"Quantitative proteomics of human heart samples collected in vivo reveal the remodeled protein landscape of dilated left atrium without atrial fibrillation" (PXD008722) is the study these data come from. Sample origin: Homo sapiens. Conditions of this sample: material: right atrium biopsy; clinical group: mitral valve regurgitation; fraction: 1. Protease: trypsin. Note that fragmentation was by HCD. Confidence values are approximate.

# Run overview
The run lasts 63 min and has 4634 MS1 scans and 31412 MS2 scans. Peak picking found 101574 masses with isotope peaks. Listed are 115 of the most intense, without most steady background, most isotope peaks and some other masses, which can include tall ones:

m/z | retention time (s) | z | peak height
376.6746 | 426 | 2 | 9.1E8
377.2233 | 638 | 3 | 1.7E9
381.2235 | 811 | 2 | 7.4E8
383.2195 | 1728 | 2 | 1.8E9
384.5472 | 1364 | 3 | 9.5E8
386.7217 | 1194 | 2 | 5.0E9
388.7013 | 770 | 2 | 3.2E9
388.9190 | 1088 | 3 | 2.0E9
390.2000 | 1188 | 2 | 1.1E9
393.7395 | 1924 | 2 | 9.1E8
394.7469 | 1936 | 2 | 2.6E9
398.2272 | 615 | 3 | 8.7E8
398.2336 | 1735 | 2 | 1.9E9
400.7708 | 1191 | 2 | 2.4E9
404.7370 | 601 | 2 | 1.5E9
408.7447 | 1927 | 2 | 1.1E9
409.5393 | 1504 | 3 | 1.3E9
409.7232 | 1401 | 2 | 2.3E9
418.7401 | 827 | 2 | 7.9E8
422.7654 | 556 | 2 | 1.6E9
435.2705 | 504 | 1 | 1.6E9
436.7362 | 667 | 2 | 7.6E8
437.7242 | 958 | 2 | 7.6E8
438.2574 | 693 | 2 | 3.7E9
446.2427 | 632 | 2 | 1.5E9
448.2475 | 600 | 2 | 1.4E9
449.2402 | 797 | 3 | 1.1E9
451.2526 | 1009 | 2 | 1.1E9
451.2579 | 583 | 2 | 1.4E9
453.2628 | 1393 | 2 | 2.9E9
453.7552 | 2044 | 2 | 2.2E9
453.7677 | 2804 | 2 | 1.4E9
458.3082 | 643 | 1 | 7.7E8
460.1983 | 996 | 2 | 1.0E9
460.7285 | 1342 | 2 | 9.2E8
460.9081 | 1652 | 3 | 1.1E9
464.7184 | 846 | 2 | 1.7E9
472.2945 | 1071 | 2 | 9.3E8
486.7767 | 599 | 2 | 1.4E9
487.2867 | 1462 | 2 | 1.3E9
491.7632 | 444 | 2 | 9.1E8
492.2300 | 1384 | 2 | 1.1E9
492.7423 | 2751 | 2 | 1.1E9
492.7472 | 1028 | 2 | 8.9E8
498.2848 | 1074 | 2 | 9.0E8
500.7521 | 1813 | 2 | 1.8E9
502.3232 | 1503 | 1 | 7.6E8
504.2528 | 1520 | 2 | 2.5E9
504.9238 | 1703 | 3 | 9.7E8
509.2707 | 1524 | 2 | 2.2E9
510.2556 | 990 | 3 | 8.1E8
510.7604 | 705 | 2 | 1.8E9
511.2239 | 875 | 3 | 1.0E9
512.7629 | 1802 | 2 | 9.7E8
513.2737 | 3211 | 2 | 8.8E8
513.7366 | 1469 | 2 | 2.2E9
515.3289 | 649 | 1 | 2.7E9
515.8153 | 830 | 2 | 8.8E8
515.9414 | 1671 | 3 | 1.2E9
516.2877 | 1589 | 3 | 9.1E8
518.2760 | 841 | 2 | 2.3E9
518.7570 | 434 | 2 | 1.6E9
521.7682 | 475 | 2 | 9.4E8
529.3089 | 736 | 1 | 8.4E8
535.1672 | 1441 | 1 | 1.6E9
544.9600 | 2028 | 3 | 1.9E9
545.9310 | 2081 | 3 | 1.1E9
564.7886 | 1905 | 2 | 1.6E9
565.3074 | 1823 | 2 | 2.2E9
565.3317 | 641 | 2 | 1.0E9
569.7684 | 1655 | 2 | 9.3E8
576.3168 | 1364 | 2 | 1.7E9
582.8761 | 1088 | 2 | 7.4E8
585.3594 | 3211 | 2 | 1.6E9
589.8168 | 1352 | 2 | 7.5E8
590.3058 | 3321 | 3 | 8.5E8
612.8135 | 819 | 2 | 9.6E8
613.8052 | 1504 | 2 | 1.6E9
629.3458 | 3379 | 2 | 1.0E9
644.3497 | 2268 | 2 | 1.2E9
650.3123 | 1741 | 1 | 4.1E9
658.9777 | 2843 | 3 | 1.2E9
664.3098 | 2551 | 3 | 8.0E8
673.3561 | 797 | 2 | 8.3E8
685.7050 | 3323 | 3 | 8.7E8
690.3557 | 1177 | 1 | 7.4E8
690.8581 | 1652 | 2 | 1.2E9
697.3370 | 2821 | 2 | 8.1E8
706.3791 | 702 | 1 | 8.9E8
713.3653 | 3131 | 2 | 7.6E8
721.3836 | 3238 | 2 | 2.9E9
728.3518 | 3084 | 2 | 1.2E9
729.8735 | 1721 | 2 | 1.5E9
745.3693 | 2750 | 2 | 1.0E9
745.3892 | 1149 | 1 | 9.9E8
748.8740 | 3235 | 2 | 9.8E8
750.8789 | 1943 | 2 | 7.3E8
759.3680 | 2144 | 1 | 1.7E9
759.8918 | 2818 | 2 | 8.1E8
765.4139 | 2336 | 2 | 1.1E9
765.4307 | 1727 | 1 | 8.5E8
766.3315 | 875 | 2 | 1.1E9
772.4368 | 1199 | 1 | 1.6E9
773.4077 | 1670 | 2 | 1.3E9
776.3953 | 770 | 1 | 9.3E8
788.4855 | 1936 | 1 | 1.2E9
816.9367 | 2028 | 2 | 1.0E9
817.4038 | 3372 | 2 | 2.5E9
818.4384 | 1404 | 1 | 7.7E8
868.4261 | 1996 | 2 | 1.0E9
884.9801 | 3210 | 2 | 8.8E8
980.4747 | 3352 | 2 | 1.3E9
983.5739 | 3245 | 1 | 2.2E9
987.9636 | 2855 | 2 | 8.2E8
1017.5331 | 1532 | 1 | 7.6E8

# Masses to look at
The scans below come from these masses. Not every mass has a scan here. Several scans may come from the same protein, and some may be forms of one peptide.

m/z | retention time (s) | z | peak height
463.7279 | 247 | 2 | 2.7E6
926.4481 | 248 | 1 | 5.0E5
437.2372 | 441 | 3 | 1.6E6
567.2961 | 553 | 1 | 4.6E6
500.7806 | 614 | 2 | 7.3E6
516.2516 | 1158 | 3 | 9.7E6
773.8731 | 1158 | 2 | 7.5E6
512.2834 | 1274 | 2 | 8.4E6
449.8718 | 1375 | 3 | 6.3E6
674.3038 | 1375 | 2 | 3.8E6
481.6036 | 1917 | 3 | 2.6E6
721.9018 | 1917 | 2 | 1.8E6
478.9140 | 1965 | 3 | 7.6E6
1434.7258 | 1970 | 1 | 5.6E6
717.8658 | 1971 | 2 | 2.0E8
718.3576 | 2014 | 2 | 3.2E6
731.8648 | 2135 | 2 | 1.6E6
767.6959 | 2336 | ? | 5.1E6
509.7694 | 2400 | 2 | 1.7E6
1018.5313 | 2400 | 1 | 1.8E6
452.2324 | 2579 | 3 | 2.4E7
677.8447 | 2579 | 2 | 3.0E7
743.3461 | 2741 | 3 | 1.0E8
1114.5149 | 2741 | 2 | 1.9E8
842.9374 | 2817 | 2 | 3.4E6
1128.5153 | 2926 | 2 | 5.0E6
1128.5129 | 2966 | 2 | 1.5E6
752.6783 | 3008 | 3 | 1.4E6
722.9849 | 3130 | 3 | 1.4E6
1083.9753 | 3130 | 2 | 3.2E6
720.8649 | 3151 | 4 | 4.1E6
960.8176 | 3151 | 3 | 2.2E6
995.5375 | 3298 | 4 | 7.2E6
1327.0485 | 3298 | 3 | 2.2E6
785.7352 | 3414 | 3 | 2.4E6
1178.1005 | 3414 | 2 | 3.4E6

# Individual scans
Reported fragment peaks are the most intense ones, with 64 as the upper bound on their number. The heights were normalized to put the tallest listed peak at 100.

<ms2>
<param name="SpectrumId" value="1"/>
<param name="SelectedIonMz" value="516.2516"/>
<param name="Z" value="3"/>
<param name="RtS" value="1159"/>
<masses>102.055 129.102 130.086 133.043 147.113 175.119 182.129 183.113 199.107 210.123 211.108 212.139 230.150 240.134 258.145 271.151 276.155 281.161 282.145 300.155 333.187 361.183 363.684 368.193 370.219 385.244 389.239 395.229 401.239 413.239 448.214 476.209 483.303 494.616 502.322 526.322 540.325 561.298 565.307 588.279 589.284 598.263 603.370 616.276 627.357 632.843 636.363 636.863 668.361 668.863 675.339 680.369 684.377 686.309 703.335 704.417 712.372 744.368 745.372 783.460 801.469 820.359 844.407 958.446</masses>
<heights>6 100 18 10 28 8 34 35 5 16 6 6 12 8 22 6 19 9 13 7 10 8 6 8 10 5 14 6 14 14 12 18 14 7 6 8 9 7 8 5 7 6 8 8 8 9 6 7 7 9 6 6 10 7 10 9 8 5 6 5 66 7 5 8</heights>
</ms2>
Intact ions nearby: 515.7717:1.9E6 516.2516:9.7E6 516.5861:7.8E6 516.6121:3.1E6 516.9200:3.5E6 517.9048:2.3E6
Identified fragments:
133.043  imm C(cam)
175.119  y1+
271.151  b2+
361.183  y3+
370.219  b3+
476.209  y4+
483.303  b4+
540.325  b5+
627.357  b6+
684.377  b7+
686.309  y6-NH3+
703.335  y6+
844.407  b8+
958.446  b9+
Best hit: NRVIGSGC(+57.02)NLDS(+27.99)AR
Reliability: 80%

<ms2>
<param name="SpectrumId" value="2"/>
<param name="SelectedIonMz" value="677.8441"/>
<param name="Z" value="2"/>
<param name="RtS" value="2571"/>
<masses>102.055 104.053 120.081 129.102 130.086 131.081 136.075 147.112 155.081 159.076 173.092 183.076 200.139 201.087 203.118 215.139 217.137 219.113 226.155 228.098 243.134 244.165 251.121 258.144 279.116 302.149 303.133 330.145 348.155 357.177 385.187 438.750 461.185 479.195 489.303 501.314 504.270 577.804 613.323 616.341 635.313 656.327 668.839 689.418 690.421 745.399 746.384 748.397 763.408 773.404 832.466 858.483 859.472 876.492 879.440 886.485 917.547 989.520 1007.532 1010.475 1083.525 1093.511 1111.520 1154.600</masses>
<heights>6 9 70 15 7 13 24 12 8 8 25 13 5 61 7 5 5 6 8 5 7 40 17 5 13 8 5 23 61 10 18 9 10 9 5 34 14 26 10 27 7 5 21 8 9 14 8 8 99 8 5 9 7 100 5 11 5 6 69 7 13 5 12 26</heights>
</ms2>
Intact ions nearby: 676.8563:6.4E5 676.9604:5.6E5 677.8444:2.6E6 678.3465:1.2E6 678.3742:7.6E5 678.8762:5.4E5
Identified fragments:
102.055  a1+
104.053  imm M
120.081  imm F
129.102  y1-H2O+
130.086  y1-NH3+
147.112  y1+
173.092  a2+
183.076  b2-H2O+
201.087  b2+
219.113  int. AF
226.155  y2-H2O+
244.165  y2+
251.121  int. FM-CO
279.116  int. FM
330.145  b3-H2O+
348.155  b3+
438.750  y7++
461.185  b4-H2O+
479.195  b4+
501.314  y4+
504.270  y8++
577.804  y9++
613.323  y10++
616.341  y5+
668.839  p-H2O++
745.399  y6-H2O+
746.384  y6-NH3+
763.408  y6+
858.483  y7-H2O+
859.472  y7-NH3+
876.492  y7+
989.520  y8-H2O+
1007.532  y8+
1010.475  b8+
1083.525  a9+
1093.511  b9-H2O+
1111.520  b9+
1154.600  y9+
Best hit: EAFMLFDRTPK
Reliability: 99%

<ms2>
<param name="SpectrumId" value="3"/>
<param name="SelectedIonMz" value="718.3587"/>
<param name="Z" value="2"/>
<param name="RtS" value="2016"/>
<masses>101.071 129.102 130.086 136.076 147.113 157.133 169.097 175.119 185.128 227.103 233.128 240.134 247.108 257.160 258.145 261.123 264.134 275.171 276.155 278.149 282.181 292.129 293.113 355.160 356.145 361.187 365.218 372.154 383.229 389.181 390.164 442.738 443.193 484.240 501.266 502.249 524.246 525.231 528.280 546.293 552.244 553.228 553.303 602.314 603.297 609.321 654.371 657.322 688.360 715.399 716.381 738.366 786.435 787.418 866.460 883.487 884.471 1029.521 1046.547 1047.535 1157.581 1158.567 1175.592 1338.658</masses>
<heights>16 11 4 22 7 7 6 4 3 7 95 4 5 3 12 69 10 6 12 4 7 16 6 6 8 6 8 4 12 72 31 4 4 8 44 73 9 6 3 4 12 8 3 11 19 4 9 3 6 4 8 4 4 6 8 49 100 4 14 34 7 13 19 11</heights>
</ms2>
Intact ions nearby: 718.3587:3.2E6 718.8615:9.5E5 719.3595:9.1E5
Identified fragments:
101.071  imm Q
129.102  y1-H2O+
130.086  y1-NH3+
136.076  imm Y
147.113  y1+
157.133  int. AL-CO
169.097  int. PA
185.128  int. AL
227.103  int. PE
233.128  a2+
258.145  y2-H2O+
261.123  b2+
264.134  int. YQ-CO
276.155  y2+
282.181  int. PAL
292.129  int. YQ
356.145  int. PEQ(+0.98)
361.187  a3+
372.154  b3-NH3+
383.229  int. PALT
389.181  b3+
442.738  y8++
484.240  y4-H2O+
502.249  y4+
524.246  a4+
552.244  b4+
603.297  y5+
609.321  int. PALTPE
716.381  y6+
787.418  y7+
866.460  y8-H2O+
884.471  y8+
1029.521  y9-H2O+
1047.535  y9+
1157.581  y10-H2O+
1158.567  y10-NH3+
1175.592  y10+
1338.658  y11+
Best hit: PYQYPALTPEQ(+0.98)K
Reliability: 75%

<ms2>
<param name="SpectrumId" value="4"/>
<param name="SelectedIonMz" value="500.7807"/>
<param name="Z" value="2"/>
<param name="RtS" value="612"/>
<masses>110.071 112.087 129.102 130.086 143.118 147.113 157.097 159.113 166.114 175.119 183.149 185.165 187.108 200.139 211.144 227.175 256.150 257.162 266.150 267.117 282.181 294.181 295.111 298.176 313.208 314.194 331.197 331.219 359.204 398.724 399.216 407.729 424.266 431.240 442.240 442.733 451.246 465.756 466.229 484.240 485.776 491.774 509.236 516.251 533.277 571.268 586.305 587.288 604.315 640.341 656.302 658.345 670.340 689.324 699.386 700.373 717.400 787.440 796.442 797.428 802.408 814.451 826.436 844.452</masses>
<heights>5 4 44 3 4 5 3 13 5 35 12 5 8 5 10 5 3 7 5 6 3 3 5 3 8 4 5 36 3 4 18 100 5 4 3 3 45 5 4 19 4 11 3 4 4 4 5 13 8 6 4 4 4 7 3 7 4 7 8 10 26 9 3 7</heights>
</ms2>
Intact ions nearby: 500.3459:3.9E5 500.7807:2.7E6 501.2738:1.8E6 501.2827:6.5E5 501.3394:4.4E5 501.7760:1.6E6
Identified fragments:
112.087  imm R-NH3
159.113  a2+
175.119  y1+
183.149  int. PL-CO
187.108  b2+
211.144  int. PL
266.150  b3-H2O+
282.181  int. PLA
298.176  int. SPL
313.208  y2-H2O+
314.194  y2-NH3+
331.219  y2+
359.204  y6++
398.724  y7-H2O++
399.216  y7-NH3++
407.729  y7++
442.240  y8-H2O++
442.733  y8-NH3++
451.246  y8++
484.240  int. PLASD
491.774  p-H2O++
516.251  y4-NH3+
533.277  y4+
586.305  y5-H2O+
587.288  y5-NH3+
604.315  y5+
640.341  int. PLASDR
670.340  b7+
699.386  y6-H2O+
700.373  y6-NH3+
717.400  y6+
796.442  y7-H2O+
797.428  y7-NH3+
814.451  y7+
826.436  b8+
Best hit: VSPLASDRR
Reliability: 99%

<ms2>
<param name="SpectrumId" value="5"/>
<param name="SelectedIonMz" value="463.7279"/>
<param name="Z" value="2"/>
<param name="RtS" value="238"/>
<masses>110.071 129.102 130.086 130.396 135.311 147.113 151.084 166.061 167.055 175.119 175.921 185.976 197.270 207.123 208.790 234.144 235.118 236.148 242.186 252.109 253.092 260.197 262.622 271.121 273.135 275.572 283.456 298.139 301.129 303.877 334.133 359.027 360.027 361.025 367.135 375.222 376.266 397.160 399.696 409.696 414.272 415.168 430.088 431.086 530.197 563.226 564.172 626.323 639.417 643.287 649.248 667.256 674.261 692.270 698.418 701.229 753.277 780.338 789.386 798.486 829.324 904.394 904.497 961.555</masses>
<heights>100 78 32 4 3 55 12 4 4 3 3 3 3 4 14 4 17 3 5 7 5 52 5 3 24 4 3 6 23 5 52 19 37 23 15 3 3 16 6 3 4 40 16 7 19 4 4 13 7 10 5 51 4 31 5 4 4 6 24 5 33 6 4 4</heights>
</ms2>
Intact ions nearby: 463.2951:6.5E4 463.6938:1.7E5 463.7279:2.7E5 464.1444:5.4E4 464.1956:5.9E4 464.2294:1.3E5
Identified fragments:
110.071  imm H
129.102  y1-H2O+
130.086  y1-NH3+
147.113  y1+
242.186  y2-H2O+
252.109  int. NH
253.092  int. HD
260.197  y2+
273.135  a2+
301.129  b2+
334.133  b5++
367.135  int. NHD
375.222  y3+
397.160  b3-H2O+
415.168  b3+
530.197  int. YNHD
626.323  y5+
649.248  b5-H2O+
667.256  b5+
780.338  b6+
789.386  y6+
Best hit: HYNHDLK
Reliability: 99%

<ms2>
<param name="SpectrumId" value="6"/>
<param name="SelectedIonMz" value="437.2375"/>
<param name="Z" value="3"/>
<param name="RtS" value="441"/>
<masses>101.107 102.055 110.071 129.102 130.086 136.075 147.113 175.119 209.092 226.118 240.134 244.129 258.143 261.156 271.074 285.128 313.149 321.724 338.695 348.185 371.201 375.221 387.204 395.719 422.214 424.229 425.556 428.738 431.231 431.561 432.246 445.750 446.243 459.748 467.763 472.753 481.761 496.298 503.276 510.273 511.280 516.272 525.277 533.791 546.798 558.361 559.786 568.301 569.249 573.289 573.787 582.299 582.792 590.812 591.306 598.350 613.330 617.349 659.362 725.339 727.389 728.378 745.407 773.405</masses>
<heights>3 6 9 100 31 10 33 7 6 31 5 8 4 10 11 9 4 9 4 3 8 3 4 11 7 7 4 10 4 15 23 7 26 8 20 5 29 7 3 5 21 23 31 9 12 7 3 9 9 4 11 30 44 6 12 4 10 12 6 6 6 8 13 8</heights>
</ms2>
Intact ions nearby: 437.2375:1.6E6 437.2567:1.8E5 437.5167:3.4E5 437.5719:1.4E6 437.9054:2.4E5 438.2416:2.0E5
Identified fragments:
101.107  imm K
129.102  y1-H2O+
130.086  y1-NH3+
136.075  imm Y
147.113  y1+
244.129  y2-NH3+
261.156  y2+
338.695  b5++
348.185  y3+
387.204  b6-NH3++
395.719  b6++
431.231  p-H2O+++
431.561  p-NH3+++
446.243  b7++
472.753  b8-H2O++
481.761  b8++
496.298  b4-NH3+
516.272  b9-H2O++
525.277  b9++
568.301  y10-H2O++
573.289  b10-H2O++
573.787  b10-NH3++
582.299  b10++
659.362  b5-NH3+
773.405  b6-NH3+
Best hit: RRLSYNTASNK
Reliability: 99%

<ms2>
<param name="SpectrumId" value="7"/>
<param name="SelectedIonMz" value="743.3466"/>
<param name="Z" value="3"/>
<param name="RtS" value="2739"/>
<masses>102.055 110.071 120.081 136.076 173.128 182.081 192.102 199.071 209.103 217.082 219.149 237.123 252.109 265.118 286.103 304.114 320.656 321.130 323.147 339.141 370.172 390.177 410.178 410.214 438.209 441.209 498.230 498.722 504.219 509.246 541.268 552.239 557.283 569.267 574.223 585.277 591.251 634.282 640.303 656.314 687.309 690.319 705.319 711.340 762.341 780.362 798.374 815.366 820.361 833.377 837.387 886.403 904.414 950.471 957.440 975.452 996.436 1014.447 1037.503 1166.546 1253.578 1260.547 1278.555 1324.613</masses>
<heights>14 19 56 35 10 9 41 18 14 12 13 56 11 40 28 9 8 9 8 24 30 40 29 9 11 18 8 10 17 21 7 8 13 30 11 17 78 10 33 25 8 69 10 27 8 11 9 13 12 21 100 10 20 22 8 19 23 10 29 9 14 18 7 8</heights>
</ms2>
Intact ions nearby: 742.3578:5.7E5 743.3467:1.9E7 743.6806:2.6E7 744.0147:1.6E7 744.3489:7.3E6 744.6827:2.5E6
Identified fragments:
102.055  imm E
110.071  imm H
120.081  imm F
136.076  imm Y
182.081  y1+
199.071  int. SE-H2O
209.103  int. HA
217.082  int. SE
237.123  a2+
252.109  int. NH
265.118  b2+
286.103  int. SES-H2O
304.114  int. SES
321.130  int. SNH-H2O
323.147  int. NHA
339.141  int. SNH
370.172  int. PSGQ
390.177  y3+
410.178  int. SNHA
438.209  int. VSNH
441.209  int. PSGQA
498.230  int. PSGQAG
504.219  y4+
574.223  y5-NH3+
591.251  y5+
634.282  b6+
687.309  b7-H2O+
690.319  y6+
705.319  b7+
762.341  b8+
815.366  b9-H2O+
820.361  y7-NH3+
833.377  b9+
837.387  y7+
886.403  b10-H2O+
904.414  b10+
950.471  y8+
957.440  b11-H2O+
975.452  b11+
1037.503  y9+
1166.546  y10+
1253.578  y11+
1260.547  b14-H2O+
1278.555  b14+
1324.613  y12+
Best hit: YTPSGQAGAAASESLFVSNHAY
Reliability: 99%

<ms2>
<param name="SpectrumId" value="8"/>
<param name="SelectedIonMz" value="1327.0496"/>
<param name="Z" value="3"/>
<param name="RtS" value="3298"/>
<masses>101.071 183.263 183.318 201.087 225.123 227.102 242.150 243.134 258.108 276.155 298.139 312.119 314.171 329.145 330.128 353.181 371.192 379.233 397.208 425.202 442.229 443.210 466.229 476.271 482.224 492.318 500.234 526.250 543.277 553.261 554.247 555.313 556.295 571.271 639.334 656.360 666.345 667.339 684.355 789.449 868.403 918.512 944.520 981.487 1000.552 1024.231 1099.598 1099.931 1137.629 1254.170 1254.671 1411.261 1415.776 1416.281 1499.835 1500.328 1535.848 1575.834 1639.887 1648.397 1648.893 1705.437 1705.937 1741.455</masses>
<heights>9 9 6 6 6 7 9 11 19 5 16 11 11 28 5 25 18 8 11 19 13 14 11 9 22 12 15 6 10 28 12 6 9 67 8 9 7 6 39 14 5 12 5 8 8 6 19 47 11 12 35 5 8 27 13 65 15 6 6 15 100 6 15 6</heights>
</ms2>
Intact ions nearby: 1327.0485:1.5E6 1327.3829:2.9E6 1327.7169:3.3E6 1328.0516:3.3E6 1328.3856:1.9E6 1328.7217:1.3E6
Identified fragments:
101.071  imm Q
225.123  b2-H2O+
243.134  b2+
276.155  y2+
298.139  int. PEA
314.171  int. EAL
329.145  int. QEA
353.181  b3-H2O+
371.192  b3+
379.233  int. PAPL
442.229  int. LQEA
466.229  int. PEAPA
476.271  y4+
482.224  b4-H2O+
492.318  int. PAPLL
500.234  b4+
543.277  a5+
553.261  b5-H2O+
554.247  b5-NH3+
571.271  b5+
656.360  a6+
666.345  b6-H2O+
684.355  b6+
918.512  y8+
981.487  b9+
1254.170  y23++
1415.776  y26++
1499.835  y28++
1639.887  y31-NH3++
1648.397  y31++
Best hit: ELQEALPEAPAPLLPHITATSLLGTREPDTEVITVEK
Reliability: 90%

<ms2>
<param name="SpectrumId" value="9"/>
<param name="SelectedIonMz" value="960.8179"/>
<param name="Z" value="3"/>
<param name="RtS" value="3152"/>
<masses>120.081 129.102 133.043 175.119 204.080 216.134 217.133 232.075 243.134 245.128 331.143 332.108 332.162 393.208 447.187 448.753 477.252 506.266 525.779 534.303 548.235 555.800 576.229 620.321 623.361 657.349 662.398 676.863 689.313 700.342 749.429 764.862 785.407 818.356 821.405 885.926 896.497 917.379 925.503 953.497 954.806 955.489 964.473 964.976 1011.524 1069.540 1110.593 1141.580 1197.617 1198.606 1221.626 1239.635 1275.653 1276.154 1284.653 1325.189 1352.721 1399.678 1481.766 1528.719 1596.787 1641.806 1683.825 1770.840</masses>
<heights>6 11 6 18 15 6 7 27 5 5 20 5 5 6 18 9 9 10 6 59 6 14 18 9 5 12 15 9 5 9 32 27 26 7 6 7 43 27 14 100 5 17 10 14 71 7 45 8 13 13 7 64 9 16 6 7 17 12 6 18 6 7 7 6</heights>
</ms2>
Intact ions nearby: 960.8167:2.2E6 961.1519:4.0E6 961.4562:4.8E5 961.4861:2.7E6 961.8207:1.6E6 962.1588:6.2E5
Identified fragments:
120.081  imm F
133.043  a1+
175.119  y1+
204.080  a2+
216.134  int. SK
217.133  int. PF-CO
232.075  b2+
243.134  int. EI
245.128  int. PF
331.143  b3+
332.108  int. SDE
332.162  int. PFS
393.208  b7++
447.187  int. PFSD
448.753  y7++
477.252  b9++
506.266  y8++
525.779  b10++
534.303  y4+
555.800  y9++
576.229  int. PFSDE
620.321  y10++
657.349  b6+
662.398  y5+
676.863  y11++
689.313  int. PFSDEI
700.342  b13++
749.429  y6+
764.862  b14++
785.407  b7+
821.405  b15++
885.926  b16++
896.497  y7+
925.503  a9+
953.497  b9+
954.806  p-H2O+++
964.473  y16++
964.976  y16++ isotope
1011.524  y8+
1110.593  y9+
1197.617  b11+
1221.626  y10-H2O+
1239.635  y10+
1275.653  y22++
1276.154  y22++ isotope
1284.653  b12+
1325.189  y23++
1352.721  y11+
1399.678  b13+
1481.766  y12+
1528.719  b14+
1596.787  y13+
1641.806  b15+
1683.825  y14+
1770.840  b16+
Best hit: C(+57.02)AVGLRQPAPFSDEIEVDFSKPYVR
Reliability: 99%

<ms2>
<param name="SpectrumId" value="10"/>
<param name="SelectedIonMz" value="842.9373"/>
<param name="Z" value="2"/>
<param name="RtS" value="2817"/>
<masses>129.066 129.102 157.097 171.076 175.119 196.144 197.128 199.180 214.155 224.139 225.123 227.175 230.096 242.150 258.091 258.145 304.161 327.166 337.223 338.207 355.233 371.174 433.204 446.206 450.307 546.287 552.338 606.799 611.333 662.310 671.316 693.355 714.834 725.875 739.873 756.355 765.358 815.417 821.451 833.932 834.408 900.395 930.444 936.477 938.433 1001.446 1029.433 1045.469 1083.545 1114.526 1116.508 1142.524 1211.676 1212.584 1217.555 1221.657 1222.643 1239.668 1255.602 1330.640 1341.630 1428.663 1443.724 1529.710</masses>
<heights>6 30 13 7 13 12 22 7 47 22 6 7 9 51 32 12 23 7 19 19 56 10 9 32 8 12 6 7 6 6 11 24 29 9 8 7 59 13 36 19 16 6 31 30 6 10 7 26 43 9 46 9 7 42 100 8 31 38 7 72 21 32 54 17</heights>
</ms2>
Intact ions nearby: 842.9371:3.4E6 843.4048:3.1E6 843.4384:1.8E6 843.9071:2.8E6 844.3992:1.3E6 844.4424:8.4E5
Identified fragments:
199.180  int. LL-CO
214.155  a2+
224.139  b2-H2O+
225.123  b2-NH3+
227.175  int. LL
230.096  int. PC(+57.02)-CO
242.150  b2+
258.091  int. PC(+57.02)
337.223  b3-H2O+
338.207  b3-NH3+
355.233  b3+
371.174  int. PC(+57.02)I
446.206  y4+
450.307  b4-H2O+
552.338  b5-NH3+
611.333  b11-H2O++
739.873  b13-H2O++
815.417  y7+
833.932  p-H2O++
930.444  y8+
1045.469  y9+
1116.508  y10+
1211.676  a11+
1217.555  y11+
1221.657  b11-H2O+
1222.643  b11-NH3+
1239.668  b11+
1330.640  y12+
1443.724  y13+
Best hit: QLLLTADDRVNPC(+57.02)IG
Reliability: 99%

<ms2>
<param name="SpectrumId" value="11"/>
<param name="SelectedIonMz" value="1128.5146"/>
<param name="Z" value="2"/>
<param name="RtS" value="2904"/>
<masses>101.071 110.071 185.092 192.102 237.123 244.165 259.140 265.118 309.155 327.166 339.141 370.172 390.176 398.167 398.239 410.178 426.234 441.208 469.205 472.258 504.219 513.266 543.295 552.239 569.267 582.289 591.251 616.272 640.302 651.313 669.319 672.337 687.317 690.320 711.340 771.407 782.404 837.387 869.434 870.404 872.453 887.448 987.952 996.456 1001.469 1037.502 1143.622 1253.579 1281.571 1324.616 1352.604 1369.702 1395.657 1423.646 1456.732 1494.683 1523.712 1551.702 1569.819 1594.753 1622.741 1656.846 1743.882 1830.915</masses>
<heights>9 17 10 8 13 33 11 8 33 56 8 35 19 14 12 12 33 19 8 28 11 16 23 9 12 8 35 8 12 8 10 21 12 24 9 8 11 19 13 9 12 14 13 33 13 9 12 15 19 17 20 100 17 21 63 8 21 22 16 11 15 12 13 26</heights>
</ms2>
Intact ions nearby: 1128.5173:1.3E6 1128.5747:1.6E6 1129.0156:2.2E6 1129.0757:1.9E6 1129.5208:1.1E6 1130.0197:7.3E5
Relative to scan 7, this peptide measures about 28.00 Da heavier. Shared peaks include scan 7's b2+, y3+, y4+, y5+, y6+, y7+ and y9+. Moved by the same mass: that scan's y11+ to 1281.571, y12+ to 1352.604.
Identified fragments:
101.071  imm Q
110.071  imm H
237.123  a2+
265.118  b2+
339.141  int. SNH
370.172  int. PSGQ
390.176  y3+
410.178  int. SNHA
441.208  int. PSGQA
504.219  y4+
591.251  y5+
616.272  b6-H2O+
690.320  y6+
837.387  y7+
987.952  y20-NH3++
996.456  y20++
1037.502  y9+
1281.571  y11+
1352.604  y12+
1423.646  y13+
1494.683  y14+
1551.702  y15+
1622.741  y16+
Best hit: YTPSGQAGAAAS(+27.99)ESLFVSNHAY
Reliability: 80%

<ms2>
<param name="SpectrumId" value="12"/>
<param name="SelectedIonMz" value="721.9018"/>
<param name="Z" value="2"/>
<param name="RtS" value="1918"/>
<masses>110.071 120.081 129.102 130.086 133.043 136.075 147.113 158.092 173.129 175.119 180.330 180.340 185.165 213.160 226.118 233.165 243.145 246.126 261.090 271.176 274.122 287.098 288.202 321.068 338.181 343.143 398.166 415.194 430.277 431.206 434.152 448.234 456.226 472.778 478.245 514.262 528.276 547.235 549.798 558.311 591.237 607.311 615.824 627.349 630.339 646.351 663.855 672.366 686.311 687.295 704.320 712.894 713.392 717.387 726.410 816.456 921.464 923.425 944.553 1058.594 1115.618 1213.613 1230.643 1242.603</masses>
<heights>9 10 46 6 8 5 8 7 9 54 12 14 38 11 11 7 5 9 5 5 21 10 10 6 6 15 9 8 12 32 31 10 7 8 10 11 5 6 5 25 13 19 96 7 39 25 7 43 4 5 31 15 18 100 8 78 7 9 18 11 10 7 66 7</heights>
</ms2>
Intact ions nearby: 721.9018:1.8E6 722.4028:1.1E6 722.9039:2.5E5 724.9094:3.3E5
Identified fragments:
158.092  y1-NH3+
175.119  y1+
185.165  a2+
213.160  b2+
243.145  int. NK
287.098  int. N(+0.98)GN
415.194  int. N(+0.98)GNK
430.277  y4+
472.778  y9++
549.798  y11-NH3++
558.311  y11++
607.311  y12-NH3++
615.824  y12++
627.349  b6+
646.351  y6+
663.855  y13-NH3++
672.366  y13++
712.894  p-H2O++
713.392  p-NH3++
717.387  y7+
726.410  b7+
816.456  y8+
944.553  y9+
1058.594  y10+
1115.618  y11+
1213.613  y12-NH3+
1230.643  y12+
Best hit: VLN(+0.98)GNKVASEALAR
Reliability: 98%

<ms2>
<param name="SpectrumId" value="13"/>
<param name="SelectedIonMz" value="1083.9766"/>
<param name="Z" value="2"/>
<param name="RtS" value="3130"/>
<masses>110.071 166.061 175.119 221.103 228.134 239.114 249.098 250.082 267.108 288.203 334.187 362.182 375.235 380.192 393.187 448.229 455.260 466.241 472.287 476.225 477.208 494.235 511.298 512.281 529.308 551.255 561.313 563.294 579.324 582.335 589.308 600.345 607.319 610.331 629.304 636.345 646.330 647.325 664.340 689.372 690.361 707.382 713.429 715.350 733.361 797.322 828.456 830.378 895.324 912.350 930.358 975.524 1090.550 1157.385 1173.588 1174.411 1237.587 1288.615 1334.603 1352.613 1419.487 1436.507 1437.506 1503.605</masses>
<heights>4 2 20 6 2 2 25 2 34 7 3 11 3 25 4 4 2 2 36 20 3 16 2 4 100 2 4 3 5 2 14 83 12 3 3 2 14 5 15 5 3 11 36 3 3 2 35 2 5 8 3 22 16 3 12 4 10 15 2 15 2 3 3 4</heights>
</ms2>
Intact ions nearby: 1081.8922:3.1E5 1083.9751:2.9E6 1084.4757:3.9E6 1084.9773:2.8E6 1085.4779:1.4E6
Identified fragments:
110.071  imm H
175.119  y1+
228.134  int. IN
239.114  a2+
249.098  b2-H2O+
267.108  b2+
288.203  y2+
362.182  b3-H2O+
375.235  y3+
380.192  b3+
455.260  y4-NH3+
466.241  a4+
472.287  y4+
476.225  b4-H2O+
477.208  b4-NH3+
494.235  b4+
511.298  y5-H2O+
512.281  y5-NH3+
529.308  y5+
579.324  a5+
582.335  y6-H2O+
589.308  b5-H2O+
600.345  y6+
607.319  b5+
636.345  a6+
646.330  b6-H2O+
664.340  b6+
713.429  y7+
797.322  b7-H2O+
828.456  y8+
912.350  b8-H2O+
930.358  b8+
975.524  y9+
1090.550  y10+
1173.588  y11-CH4SO+
1174.411  b10-H2O+
1237.587  y11+
1288.615  y12-CH4SO+
1334.603  y12-H2O+
1352.613  y12+
1436.507  b12-H2O+
1437.506  b12-H2O+ isotope
1503.605  y13+
Best hit: EHINLGC(+47.98)DM(+15.99)DFDIAGPSIR
Reliability: 90%

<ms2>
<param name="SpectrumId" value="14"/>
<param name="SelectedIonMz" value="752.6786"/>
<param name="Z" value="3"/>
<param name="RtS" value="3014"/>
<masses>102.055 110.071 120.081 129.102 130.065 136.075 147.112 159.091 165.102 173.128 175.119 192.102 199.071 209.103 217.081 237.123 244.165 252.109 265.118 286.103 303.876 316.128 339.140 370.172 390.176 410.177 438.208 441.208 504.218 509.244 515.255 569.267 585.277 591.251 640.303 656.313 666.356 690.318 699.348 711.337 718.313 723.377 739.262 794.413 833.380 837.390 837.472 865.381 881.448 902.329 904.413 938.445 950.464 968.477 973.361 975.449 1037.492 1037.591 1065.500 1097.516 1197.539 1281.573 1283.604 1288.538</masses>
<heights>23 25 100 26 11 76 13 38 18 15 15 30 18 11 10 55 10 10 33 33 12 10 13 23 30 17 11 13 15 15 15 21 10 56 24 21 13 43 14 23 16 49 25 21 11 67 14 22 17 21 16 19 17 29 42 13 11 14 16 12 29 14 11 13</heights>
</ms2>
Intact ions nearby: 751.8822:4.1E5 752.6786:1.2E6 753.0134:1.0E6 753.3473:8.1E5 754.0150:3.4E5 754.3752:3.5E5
Relative to scan 7, this peptide measures about 28.00 Da heavier. Recurring here: scan 7's b10+, b11+, y3+, y4+, y5+, y6+, y7+ and y8+. Shifted by that mass: scan 7's y9+ to 1065.500, y11+ to 1281.573.
Identified fragments:
102.055  imm E
110.071  imm H
120.081  imm F
136.075  imm Y
199.071  int. SE-H2O
209.103  int. HA
217.081  int. SE
237.123  a2+
252.109  int. NH
265.118  b2+
339.140  int. SNH
370.172  int. PSGQ
390.176  y3+
410.177  int. SNHA
438.208  int. VSNH
441.208  int. PSGQA
504.218  y4+
591.251  y5+
690.318  y6+
833.380  b9+
837.390  y7+
904.413  b10+
950.464  y8+
975.449  b11+
1065.500  y9+
1281.573  y11+
1288.538  b14-H2O+
Best hit: YTPSGQAGAAASES(+27.99)LFVSNHAY
Reliability: 60%
Alternative assignments: YTPSGQAGAAAS(+27.99)ESLFVSNHAY, 25%
The peaks do not settle the modification site.

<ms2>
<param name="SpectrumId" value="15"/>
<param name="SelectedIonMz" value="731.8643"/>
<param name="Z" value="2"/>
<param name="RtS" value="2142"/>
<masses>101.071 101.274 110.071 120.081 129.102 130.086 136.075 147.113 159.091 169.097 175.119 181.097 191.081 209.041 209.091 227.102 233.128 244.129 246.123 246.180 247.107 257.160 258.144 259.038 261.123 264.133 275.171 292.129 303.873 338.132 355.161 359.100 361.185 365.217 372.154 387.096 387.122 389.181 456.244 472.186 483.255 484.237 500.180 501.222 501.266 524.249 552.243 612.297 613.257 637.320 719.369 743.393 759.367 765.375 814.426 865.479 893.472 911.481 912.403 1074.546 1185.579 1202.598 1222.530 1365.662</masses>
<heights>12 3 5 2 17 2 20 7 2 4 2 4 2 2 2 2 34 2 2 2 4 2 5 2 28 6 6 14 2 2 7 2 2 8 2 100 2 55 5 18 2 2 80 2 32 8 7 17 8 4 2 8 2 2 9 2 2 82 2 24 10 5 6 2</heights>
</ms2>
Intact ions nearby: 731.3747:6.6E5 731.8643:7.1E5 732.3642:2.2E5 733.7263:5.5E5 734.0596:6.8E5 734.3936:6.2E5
Identified fragments:
101.071  imm Q
129.102  y1-H2O+
130.086  y1-NH3+
136.075  imm Y
147.113  y1+
169.097  int. PA
209.091  int. T(+27.99)P-H2O
227.102  int. T(+27.99)P
233.128  a2+
257.160  y2-H2O+
258.144  y2-NH3+
261.123  b2+
264.133  int. YQ-CO
275.171  y2+
292.129  int. YQ
355.161  int. PEQ
361.185  a3+
372.154  b3-NH3+
389.181  b3+
456.244  y8++
483.255  y4-H2O+
484.237  y4-NH3+
501.266  y4+
524.249  a4+
552.243  b4+
612.297  y5-H2O+
637.320  int. PALT(+27.99)PE
743.393  y6+
814.426  y7+
893.472  y8-H2O+
911.481  y8+
1074.546  y9+
1185.579  y10-NH3+
1202.598  y10+
1365.662  y11+
Best hit: PYQYPALT(+27.99)PEQK
Reliability: 90%

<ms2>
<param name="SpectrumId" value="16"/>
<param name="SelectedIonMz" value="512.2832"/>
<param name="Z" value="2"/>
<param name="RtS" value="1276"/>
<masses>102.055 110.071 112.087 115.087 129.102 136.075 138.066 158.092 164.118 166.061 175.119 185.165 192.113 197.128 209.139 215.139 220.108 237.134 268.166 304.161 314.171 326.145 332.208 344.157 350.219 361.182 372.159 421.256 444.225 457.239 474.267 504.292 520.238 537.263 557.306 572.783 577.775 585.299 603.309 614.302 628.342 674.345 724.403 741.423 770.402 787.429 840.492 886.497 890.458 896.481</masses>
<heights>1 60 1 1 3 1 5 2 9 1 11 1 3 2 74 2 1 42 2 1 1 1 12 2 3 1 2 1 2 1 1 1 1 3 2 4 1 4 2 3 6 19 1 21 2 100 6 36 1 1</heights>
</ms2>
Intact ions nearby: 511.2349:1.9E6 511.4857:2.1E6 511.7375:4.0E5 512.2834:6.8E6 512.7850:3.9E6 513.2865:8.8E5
Identified fragments:
102.055  imm E
110.071  imm H
112.087  imm R-NH3
158.092  y1-NH3+
175.119  y1+
209.139  a2+
237.134  b2+
304.161  y2+
314.171  int. LAT(+27.99)
332.208  b3-H2O+
344.157  y3-NH3+
350.219  b3+
361.182  y3+
421.256  b4+
457.239  y4-NH3+
474.267  y4+
585.299  y5-H2O+
603.309  y5+
674.345  y6+
770.402  y7-NH3+
787.429  y7+
886.497  y8+
Best hit: HVLAT(+27.99)LGER
Reliability: 90%

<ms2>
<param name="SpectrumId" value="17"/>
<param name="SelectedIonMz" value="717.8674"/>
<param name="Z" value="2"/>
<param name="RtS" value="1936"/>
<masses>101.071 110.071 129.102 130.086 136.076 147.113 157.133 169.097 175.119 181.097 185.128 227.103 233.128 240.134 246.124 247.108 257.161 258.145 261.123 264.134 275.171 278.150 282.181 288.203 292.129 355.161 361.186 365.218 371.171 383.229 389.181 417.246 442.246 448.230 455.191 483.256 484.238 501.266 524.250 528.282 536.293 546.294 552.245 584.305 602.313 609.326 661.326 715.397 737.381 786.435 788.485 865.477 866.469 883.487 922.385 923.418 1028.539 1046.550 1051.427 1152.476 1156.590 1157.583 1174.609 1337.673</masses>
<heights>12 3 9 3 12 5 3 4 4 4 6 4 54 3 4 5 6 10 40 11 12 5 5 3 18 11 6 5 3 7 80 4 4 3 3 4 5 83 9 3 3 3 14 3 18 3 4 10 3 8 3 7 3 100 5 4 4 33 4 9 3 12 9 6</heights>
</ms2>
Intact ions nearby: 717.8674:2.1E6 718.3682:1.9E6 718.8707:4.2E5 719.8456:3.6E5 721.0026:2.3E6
Against scan 15, the neutral mass is about 27.99 Da lighter. The peaks in common include that scan's b2+, b3+, b4+, y1+, y2+ and y4+. Shifted by that mass, divided by the ion's charge: scan 15's y6+ to 715.397, y7+ to 786.435, y8+ to 883.487, y8++ to 442.246, y9+ to 1046.550.
Identified fragments:
101.071  imm Q
129.102  y1-H2O+
130.086  y1-NH3+
136.076  imm Y
147.113  y1+
157.133  int. AL-CO
169.097  int. PA
185.128  int. AL
227.103  int. PE
233.128  a2+
257.161  y2-H2O+
258.145  y2-NH3+
261.123  b2+
264.134  int. YQ-CO
275.171  y2+
282.181  int. PAL
292.129  int. YQ
355.161  int. PEQ
361.186  a3+
371.171  b3-H2O+
383.229  int. PALT
389.181  b3+
442.246  y8++
455.191  int. YQY
483.256  y4-H2O+
484.238  y4-NH3+
501.266  y4+
524.250  a4+
552.245  b4+
584.305  y5-H2O+
602.313  y5+
609.326  int. PALTPE
715.397  y6+
786.435  y7+
865.477  y8-H2O+
883.487  y8+
1028.539  y9-H2O+
1046.550  y9+
1156.590  y10-H2O+
1157.583  y10-NH3+
1174.609  y10+
1337.673  y11+
Best hit: PYQYPALTPEQK
Reliability: 99%

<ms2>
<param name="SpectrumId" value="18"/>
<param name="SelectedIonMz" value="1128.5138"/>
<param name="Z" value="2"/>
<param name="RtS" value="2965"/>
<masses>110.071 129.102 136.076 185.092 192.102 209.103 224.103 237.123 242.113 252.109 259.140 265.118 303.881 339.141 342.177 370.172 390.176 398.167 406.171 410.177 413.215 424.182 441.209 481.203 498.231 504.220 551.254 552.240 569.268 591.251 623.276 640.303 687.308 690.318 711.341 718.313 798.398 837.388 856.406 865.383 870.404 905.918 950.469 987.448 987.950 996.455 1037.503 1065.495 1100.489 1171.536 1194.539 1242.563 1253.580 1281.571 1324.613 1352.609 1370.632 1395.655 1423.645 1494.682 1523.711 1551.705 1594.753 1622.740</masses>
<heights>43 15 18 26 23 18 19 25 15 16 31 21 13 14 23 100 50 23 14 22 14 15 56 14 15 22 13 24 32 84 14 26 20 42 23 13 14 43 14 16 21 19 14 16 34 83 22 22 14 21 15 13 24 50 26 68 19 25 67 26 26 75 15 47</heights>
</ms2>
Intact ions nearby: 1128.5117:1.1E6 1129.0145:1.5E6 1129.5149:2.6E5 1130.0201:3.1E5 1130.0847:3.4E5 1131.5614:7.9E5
Compared with scan 7, this peptide measures about 28.00 Da heavier. Shared peaks include scan 7's b2+, y3+, y4+, y5+, y6+, y7+ and y8+. Moved by the same mass: scan 7's y9+ to 1065.495, y10+ to 1194.539, y11+ to 1281.571, y12+ to 1352.609.
Identified fragments:
110.071  imm H
136.076  imm Y
185.092  int. PS
209.103  int. HA
224.103  int. PSG-H2O
237.123  a2+
242.113  int. PSG
252.109  int. NH
265.118  b2+
339.141  int. SNH
370.172  int. PSGQ
390.176  y3+
410.177  int. SNHA
441.209  int. PSGQA
498.231  int. PSGQAG
504.220  y4+
591.251  y5+
687.308  b7-H2O+
690.318  y6+
837.388  y7+
950.469  y8+
987.448  y20-H2O++
987.950  y20-NH3++
996.455  y20++
1065.495  y9+
1194.539  y10+
1281.571  y11+
1352.609  y12+
1423.645  y13+
1494.682  y14+
1551.705  y15+
1622.740  y16+
Best hit: YTPSGQAGAAASES(+27.99)LFVSNHAY
Reliability: 80%
Alternative assignments: YTPSGQAGAAAS(+27.99)ESLFVSNHAY, 5%
The peaks do not settle the modification site.

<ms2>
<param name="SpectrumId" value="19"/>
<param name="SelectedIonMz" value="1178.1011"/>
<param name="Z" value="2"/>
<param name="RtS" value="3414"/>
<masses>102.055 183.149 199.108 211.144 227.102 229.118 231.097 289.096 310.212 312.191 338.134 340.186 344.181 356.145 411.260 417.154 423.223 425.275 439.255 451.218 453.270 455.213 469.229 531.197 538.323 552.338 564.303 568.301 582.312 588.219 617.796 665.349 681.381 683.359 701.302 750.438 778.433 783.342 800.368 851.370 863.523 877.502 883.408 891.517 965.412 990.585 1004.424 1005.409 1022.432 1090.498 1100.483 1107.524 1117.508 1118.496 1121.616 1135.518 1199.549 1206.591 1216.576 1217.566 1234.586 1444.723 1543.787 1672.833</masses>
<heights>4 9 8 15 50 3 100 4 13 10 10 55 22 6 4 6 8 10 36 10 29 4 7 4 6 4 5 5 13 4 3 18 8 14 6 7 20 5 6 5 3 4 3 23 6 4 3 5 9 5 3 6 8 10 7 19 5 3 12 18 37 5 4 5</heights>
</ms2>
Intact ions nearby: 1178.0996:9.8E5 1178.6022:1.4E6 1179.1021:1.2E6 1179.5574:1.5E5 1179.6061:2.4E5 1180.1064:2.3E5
Identified fragments:
102.055  imm E
183.149  int. PI-CO
199.108  int. EP-CO
211.144  int. PI
227.102  int. EP
229.118  int. VE
231.097  y2+
289.096  int. C(+57.02)Q
310.212  int. IVP
338.134  int. EPE-H2O
340.186  int. PEI
344.181  y3+
356.145  int. EPE
417.154  int. C(+57.02)QQ
439.255  y4-H2O+
453.270  int. PEIL
455.213  int. VEPE
469.229  int. EPEI
531.197  int. C(+57.02)QQN
568.301  y5-H2O+
665.349  y6-H2O+
683.359  y6+
851.370  b7+
965.412  b8+
1004.424  b9-H2O+
1005.409  b9-NH3+
1022.432  b9+
1107.524  a10+
1117.508  b10-H2O+
1118.496  b10-NH3+
1121.616  y10+
1135.518  b10+
1206.591  a11+
1216.576  b11-H2O+
1217.566  b11-NH3+
1234.586  b11+
1444.723  b13+
1543.787  b14+
1672.833  b15+
Best hit: YASIC(+57.02)QQNGIVPIVEPEILPD
Reliability: 99%

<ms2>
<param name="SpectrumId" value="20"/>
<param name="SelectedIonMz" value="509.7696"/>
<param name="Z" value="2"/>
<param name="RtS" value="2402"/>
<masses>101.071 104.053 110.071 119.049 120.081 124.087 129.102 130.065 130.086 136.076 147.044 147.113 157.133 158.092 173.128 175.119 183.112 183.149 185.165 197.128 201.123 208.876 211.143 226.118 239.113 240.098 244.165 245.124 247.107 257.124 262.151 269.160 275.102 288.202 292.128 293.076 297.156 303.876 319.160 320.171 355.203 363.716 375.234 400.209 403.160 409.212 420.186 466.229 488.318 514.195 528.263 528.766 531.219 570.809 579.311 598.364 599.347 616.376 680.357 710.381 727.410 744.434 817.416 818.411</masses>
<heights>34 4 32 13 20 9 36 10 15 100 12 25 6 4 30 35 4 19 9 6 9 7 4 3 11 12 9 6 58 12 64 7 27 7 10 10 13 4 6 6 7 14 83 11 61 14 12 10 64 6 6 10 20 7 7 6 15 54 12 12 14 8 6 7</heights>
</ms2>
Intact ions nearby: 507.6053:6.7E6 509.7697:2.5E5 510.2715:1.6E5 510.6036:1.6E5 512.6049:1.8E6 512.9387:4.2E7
Identified fragments:
101.071  imm Q
136.076  imm Y
158.092  y1-NH3+
173.128  int. IS-CO
175.119  y1+
183.112  int. IS-H2O
201.123  int. IS
245.124  y2-NH3+
247.107  a2+
257.124  int. QQ
262.151  y2+
275.102  b2+
292.128  int. YQ
363.716  y6-H2O++
375.234  y3+
403.160  b3+
420.186  int. YQQ
488.318  y4+
514.195  b4-NH3+
531.219  b4+
598.364  y5-H2O+
599.347  y5-NH3+
616.376  y5+
727.410  y6-NH3+
744.434  y6+
Best hit: (-17.03)-QYQQIISR
Reliability: 99%

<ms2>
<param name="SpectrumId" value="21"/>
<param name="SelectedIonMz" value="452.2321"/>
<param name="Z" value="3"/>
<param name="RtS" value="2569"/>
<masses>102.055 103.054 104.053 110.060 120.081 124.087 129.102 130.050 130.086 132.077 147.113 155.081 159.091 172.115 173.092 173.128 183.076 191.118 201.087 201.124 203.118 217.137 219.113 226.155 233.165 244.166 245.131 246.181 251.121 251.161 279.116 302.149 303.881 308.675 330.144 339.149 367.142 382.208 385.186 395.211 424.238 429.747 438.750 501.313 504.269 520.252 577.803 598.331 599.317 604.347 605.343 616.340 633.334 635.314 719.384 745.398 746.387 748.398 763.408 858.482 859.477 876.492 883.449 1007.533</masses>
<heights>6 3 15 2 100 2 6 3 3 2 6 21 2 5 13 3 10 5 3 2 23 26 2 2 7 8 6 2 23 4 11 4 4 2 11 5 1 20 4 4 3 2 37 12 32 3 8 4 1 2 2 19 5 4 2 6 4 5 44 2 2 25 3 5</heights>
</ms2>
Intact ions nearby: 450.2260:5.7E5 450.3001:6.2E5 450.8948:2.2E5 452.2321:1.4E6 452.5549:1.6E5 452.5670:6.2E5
The same neutral mass as scan 2, in a different charge state and at about the same time. Shared peaks include that scan's y4+, y5+, y6+, y7+, y7++, y8+, y8++ and y9++.
Identified fragments:
102.055  a1+
104.053  imm M
120.081  imm F
129.102  y1-H2O+
130.086  y1-NH3+
147.113  y1+
173.092  a2+
183.076  b2-H2O+
191.118  int. AF-CO
201.087  b2+
217.137  int. ML-CO
219.113  int. AF
226.155  y2-H2O+
244.166  y2+
245.131  int. ML
251.121  int. FM-CO
251.161  y4++
279.116  int. FM
308.675  y5++
330.144  b3-H2O+
382.208  y6++
429.747  y7-H2O++
438.750  y7++
501.313  y4+
504.269  y8++
520.252  int. FDRT
577.803  y9++
598.331  y5-H2O+
599.317  y5-NH3+
616.340  y5+
745.398  y6-H2O+
746.387  y6-NH3+
763.408  y6+
858.482  y7-H2O+
876.492  y7+
1007.533  y8+
Best hit: EAFMLFDRTPK
Reliability: 99%

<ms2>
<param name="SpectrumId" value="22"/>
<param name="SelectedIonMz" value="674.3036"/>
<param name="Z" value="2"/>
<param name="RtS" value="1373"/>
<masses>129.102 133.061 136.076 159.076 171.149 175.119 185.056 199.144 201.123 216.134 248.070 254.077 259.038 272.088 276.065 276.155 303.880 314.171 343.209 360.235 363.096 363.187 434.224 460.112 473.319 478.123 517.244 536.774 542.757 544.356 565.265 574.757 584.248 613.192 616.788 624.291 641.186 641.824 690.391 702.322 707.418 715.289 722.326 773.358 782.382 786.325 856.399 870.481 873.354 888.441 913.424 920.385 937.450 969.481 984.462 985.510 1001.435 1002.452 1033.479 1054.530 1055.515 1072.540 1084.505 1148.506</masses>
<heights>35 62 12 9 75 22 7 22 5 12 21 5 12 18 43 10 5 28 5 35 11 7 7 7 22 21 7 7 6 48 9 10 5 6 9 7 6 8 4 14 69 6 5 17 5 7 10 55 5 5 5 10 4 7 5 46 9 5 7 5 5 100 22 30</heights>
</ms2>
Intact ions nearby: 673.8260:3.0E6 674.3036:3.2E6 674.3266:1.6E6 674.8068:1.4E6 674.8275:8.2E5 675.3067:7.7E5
Identified fragments:
136.076  imm Y
175.119  y1+
248.070  a2+
276.065  b2+
343.209  y3-NH3+
360.235  y3+
363.096  b3+
460.112  b4-H2O+
473.319  y4+
478.123  b4+
536.774  y9++
544.356  y5+
613.192  a5+
616.788  y10++
641.186  b5+
690.391  y6-NH3+
707.418  y6+
870.481  y7+
985.510  y8+
1054.530  y9-H2O+
1055.515  y9-NH3+
1072.540  y9+
Best hit: DC(+57.02)SDYYAIGKR
Reliability: 99%
Likely interfering peptide: VVDLM(+15.99)AHMASKE, charge 2, m/z 673.83; its peaks: b2+ 199.144, y2+ 276.155, b3+ 314.171, y3+ 363.187, y4+ 434.224, y5+ 565.265, y6+ 702.322, y7+ 773.358, b7+ 782.382, b8+ 913.424, b9+ 984.462, y9+ 1033.479, y10+ 1148.506

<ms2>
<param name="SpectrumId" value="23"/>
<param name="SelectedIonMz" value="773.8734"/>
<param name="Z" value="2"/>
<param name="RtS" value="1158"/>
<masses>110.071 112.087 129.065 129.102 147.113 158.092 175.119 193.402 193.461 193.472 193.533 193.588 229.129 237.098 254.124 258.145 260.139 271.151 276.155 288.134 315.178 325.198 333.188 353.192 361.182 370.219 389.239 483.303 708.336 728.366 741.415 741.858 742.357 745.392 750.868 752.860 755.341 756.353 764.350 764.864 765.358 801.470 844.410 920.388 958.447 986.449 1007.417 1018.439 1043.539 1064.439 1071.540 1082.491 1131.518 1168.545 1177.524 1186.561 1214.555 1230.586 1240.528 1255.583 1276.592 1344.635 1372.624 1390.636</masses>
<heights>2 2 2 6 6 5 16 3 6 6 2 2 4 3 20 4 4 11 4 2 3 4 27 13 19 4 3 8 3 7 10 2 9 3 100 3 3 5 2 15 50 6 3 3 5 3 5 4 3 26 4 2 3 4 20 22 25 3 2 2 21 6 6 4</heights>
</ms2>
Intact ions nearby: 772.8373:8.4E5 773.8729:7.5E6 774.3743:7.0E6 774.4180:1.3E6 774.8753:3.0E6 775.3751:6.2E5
Identified fragments:
112.087  imm R-NH3
158.092  y1-NH3+
175.119  y1+
229.129  y2-NH3+
254.124  b2-NH3+
258.145  int. IGS
271.151  b2+
353.192  b3-NH3+
361.182  y3+
370.219  b3+
483.303  b4+
708.336  y13-NH3++
764.864  p-H2O++
765.358  p-NH3++
844.410  b8+
920.388  y8+
958.447  b9+
1007.417  y9+
1043.539  a10+
1064.439  y10+
1071.540  b10+
1168.545  b11-H2O+
1177.524  y11+
1186.561  b11+
1276.592  y12+
1344.635  a13+
1372.624  b13+
Best hit: NRVIGSGC(+57.02)NLDS(+27.99)AR
Reliability: 85%

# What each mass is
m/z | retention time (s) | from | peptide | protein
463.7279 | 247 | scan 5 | HYNHDLK | FGL2
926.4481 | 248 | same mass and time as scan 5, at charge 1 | HYNHDLK | FGL2
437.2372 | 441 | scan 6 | RRLSYNTASNK | RPL34
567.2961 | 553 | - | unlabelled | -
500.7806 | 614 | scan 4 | VSPLASDRR | PPP1R13L
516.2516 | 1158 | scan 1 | NRVIGSGC(+57.02)NLDS(+27.99)AR (uncertain) | LDHA (or a close relative), if the peptide is right
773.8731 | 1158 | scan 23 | NRVIGSGC(+57.02)NLDS(+27.99)AR | LDHA (or a close relative)
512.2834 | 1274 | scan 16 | HVLAT(+27.99)LGER | MYL3
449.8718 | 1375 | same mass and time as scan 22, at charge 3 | DC(+57.02)SDYYAIGKR | FGL2
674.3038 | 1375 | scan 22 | DC(+57.02)SDYYAIGKR | FGL2
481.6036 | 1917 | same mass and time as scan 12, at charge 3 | VLN(+0.98)GNKVASEALAR | INPP1
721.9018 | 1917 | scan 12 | VLN(+0.98)GNKVASEALAR | INPP1
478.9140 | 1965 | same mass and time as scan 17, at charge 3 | PYQYPALTPEQK | ALDOA
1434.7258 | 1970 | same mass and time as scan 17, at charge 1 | PYQYPALTPEQK | ALDOA
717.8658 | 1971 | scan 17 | PYQYPALTPEQK | ALDOA
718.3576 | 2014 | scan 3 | PYQYPALTPEQ(+0.98)K (uncertain) | ALDOA, if the peptide is right
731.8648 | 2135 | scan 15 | PYQYPALT(+27.99)PEQK | ALDOA
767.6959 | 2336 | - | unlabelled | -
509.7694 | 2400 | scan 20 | (-17.03)-QYQQIISR | PPP1R13L
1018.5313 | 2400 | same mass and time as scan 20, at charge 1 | (-17.03)-QYQQIISR | PPP1R13L
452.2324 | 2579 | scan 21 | EAFMLFDRTPK | MYL3
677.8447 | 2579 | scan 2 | EAFMLFDRTPK | MYL3
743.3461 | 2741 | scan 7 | YTPSGQAGAAASESLFVSNHAY | ALDOA
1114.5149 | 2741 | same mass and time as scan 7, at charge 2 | YTPSGQAGAAASESLFVSNHAY | ALDOA
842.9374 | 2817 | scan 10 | QLLLTADDRVNPC(+57.02)IG | ALDOA
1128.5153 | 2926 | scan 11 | YTPSGQAGAAAS(+27.99)ESLFVSNHAY (uncertain) | ALDOA, if the peptide is right
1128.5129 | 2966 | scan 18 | YTPSGQAGAAASES(+27.99)LFVSNHAY (site uncertain) | ALDOA
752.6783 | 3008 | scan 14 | YTPSGQAGAAASES(+27.99)LFVSNHAY (site uncertain) | ALDOA
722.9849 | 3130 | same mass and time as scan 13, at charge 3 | EHINLGC(+47.98)DM(+15.99)DFDIAGPSIR | VDAC1
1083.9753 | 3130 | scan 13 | EHINLGC(+47.98)DM(+15.99)DFDIAGPSIR | VDAC1
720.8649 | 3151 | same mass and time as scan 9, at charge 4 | C(+57.02)AVGLRQPAPFSDEIEVDFSKPYVR | PCYT1A
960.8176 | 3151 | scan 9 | C(+57.02)AVGLRQPAPFSDEIEVDFSKPYVR | PCYT1A
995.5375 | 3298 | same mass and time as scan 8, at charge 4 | ELQEALPEAPAPLLPHITATSLLGTREPDTEVITVEK | BCL2L13
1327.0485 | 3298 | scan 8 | ELQEALPEAPAPLLPHITATSLLGTREPDTEVITVEK | BCL2L13
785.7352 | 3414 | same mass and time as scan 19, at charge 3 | YASIC(+57.02)QQNGIVPIVEPEILPD | ALDOA (or a close relative)
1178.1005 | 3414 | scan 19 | YASIC(+57.02)QQNGIVPIVEPEILPD | ALDOA (or a close relative)

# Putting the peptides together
- Scans 2, 16 and 21: 2 peptides of Myosin light chain 3 (MYL3, P08590). These scans cover residues 56-66 and 155-163 of its 195 residues.
- Scans 4 and 20: 2 peptides of RelA-associated inhibitor (PPP1R13L, Q8WUF5). These scans cover residues 315-323 and 542-549 of its 828 residues.
- Scans 5 and 22: 2 peptides of Fibroleukin (FGL2, Q14314). These scans cover residues 212-222 and 348-354 of its 439 residues.
- Scans 7, 10, 14, 15, 17, 18 and 19: 4 peptides of Fructose-bisphosphate aldolase A (ALDOA, P04075). These scans cover residues 2-13, 61-75, 174-194 and 343-364 of its 364 residues. 1 of the peptides could also come from a close relative. Scans 3 and 11 may belong here too.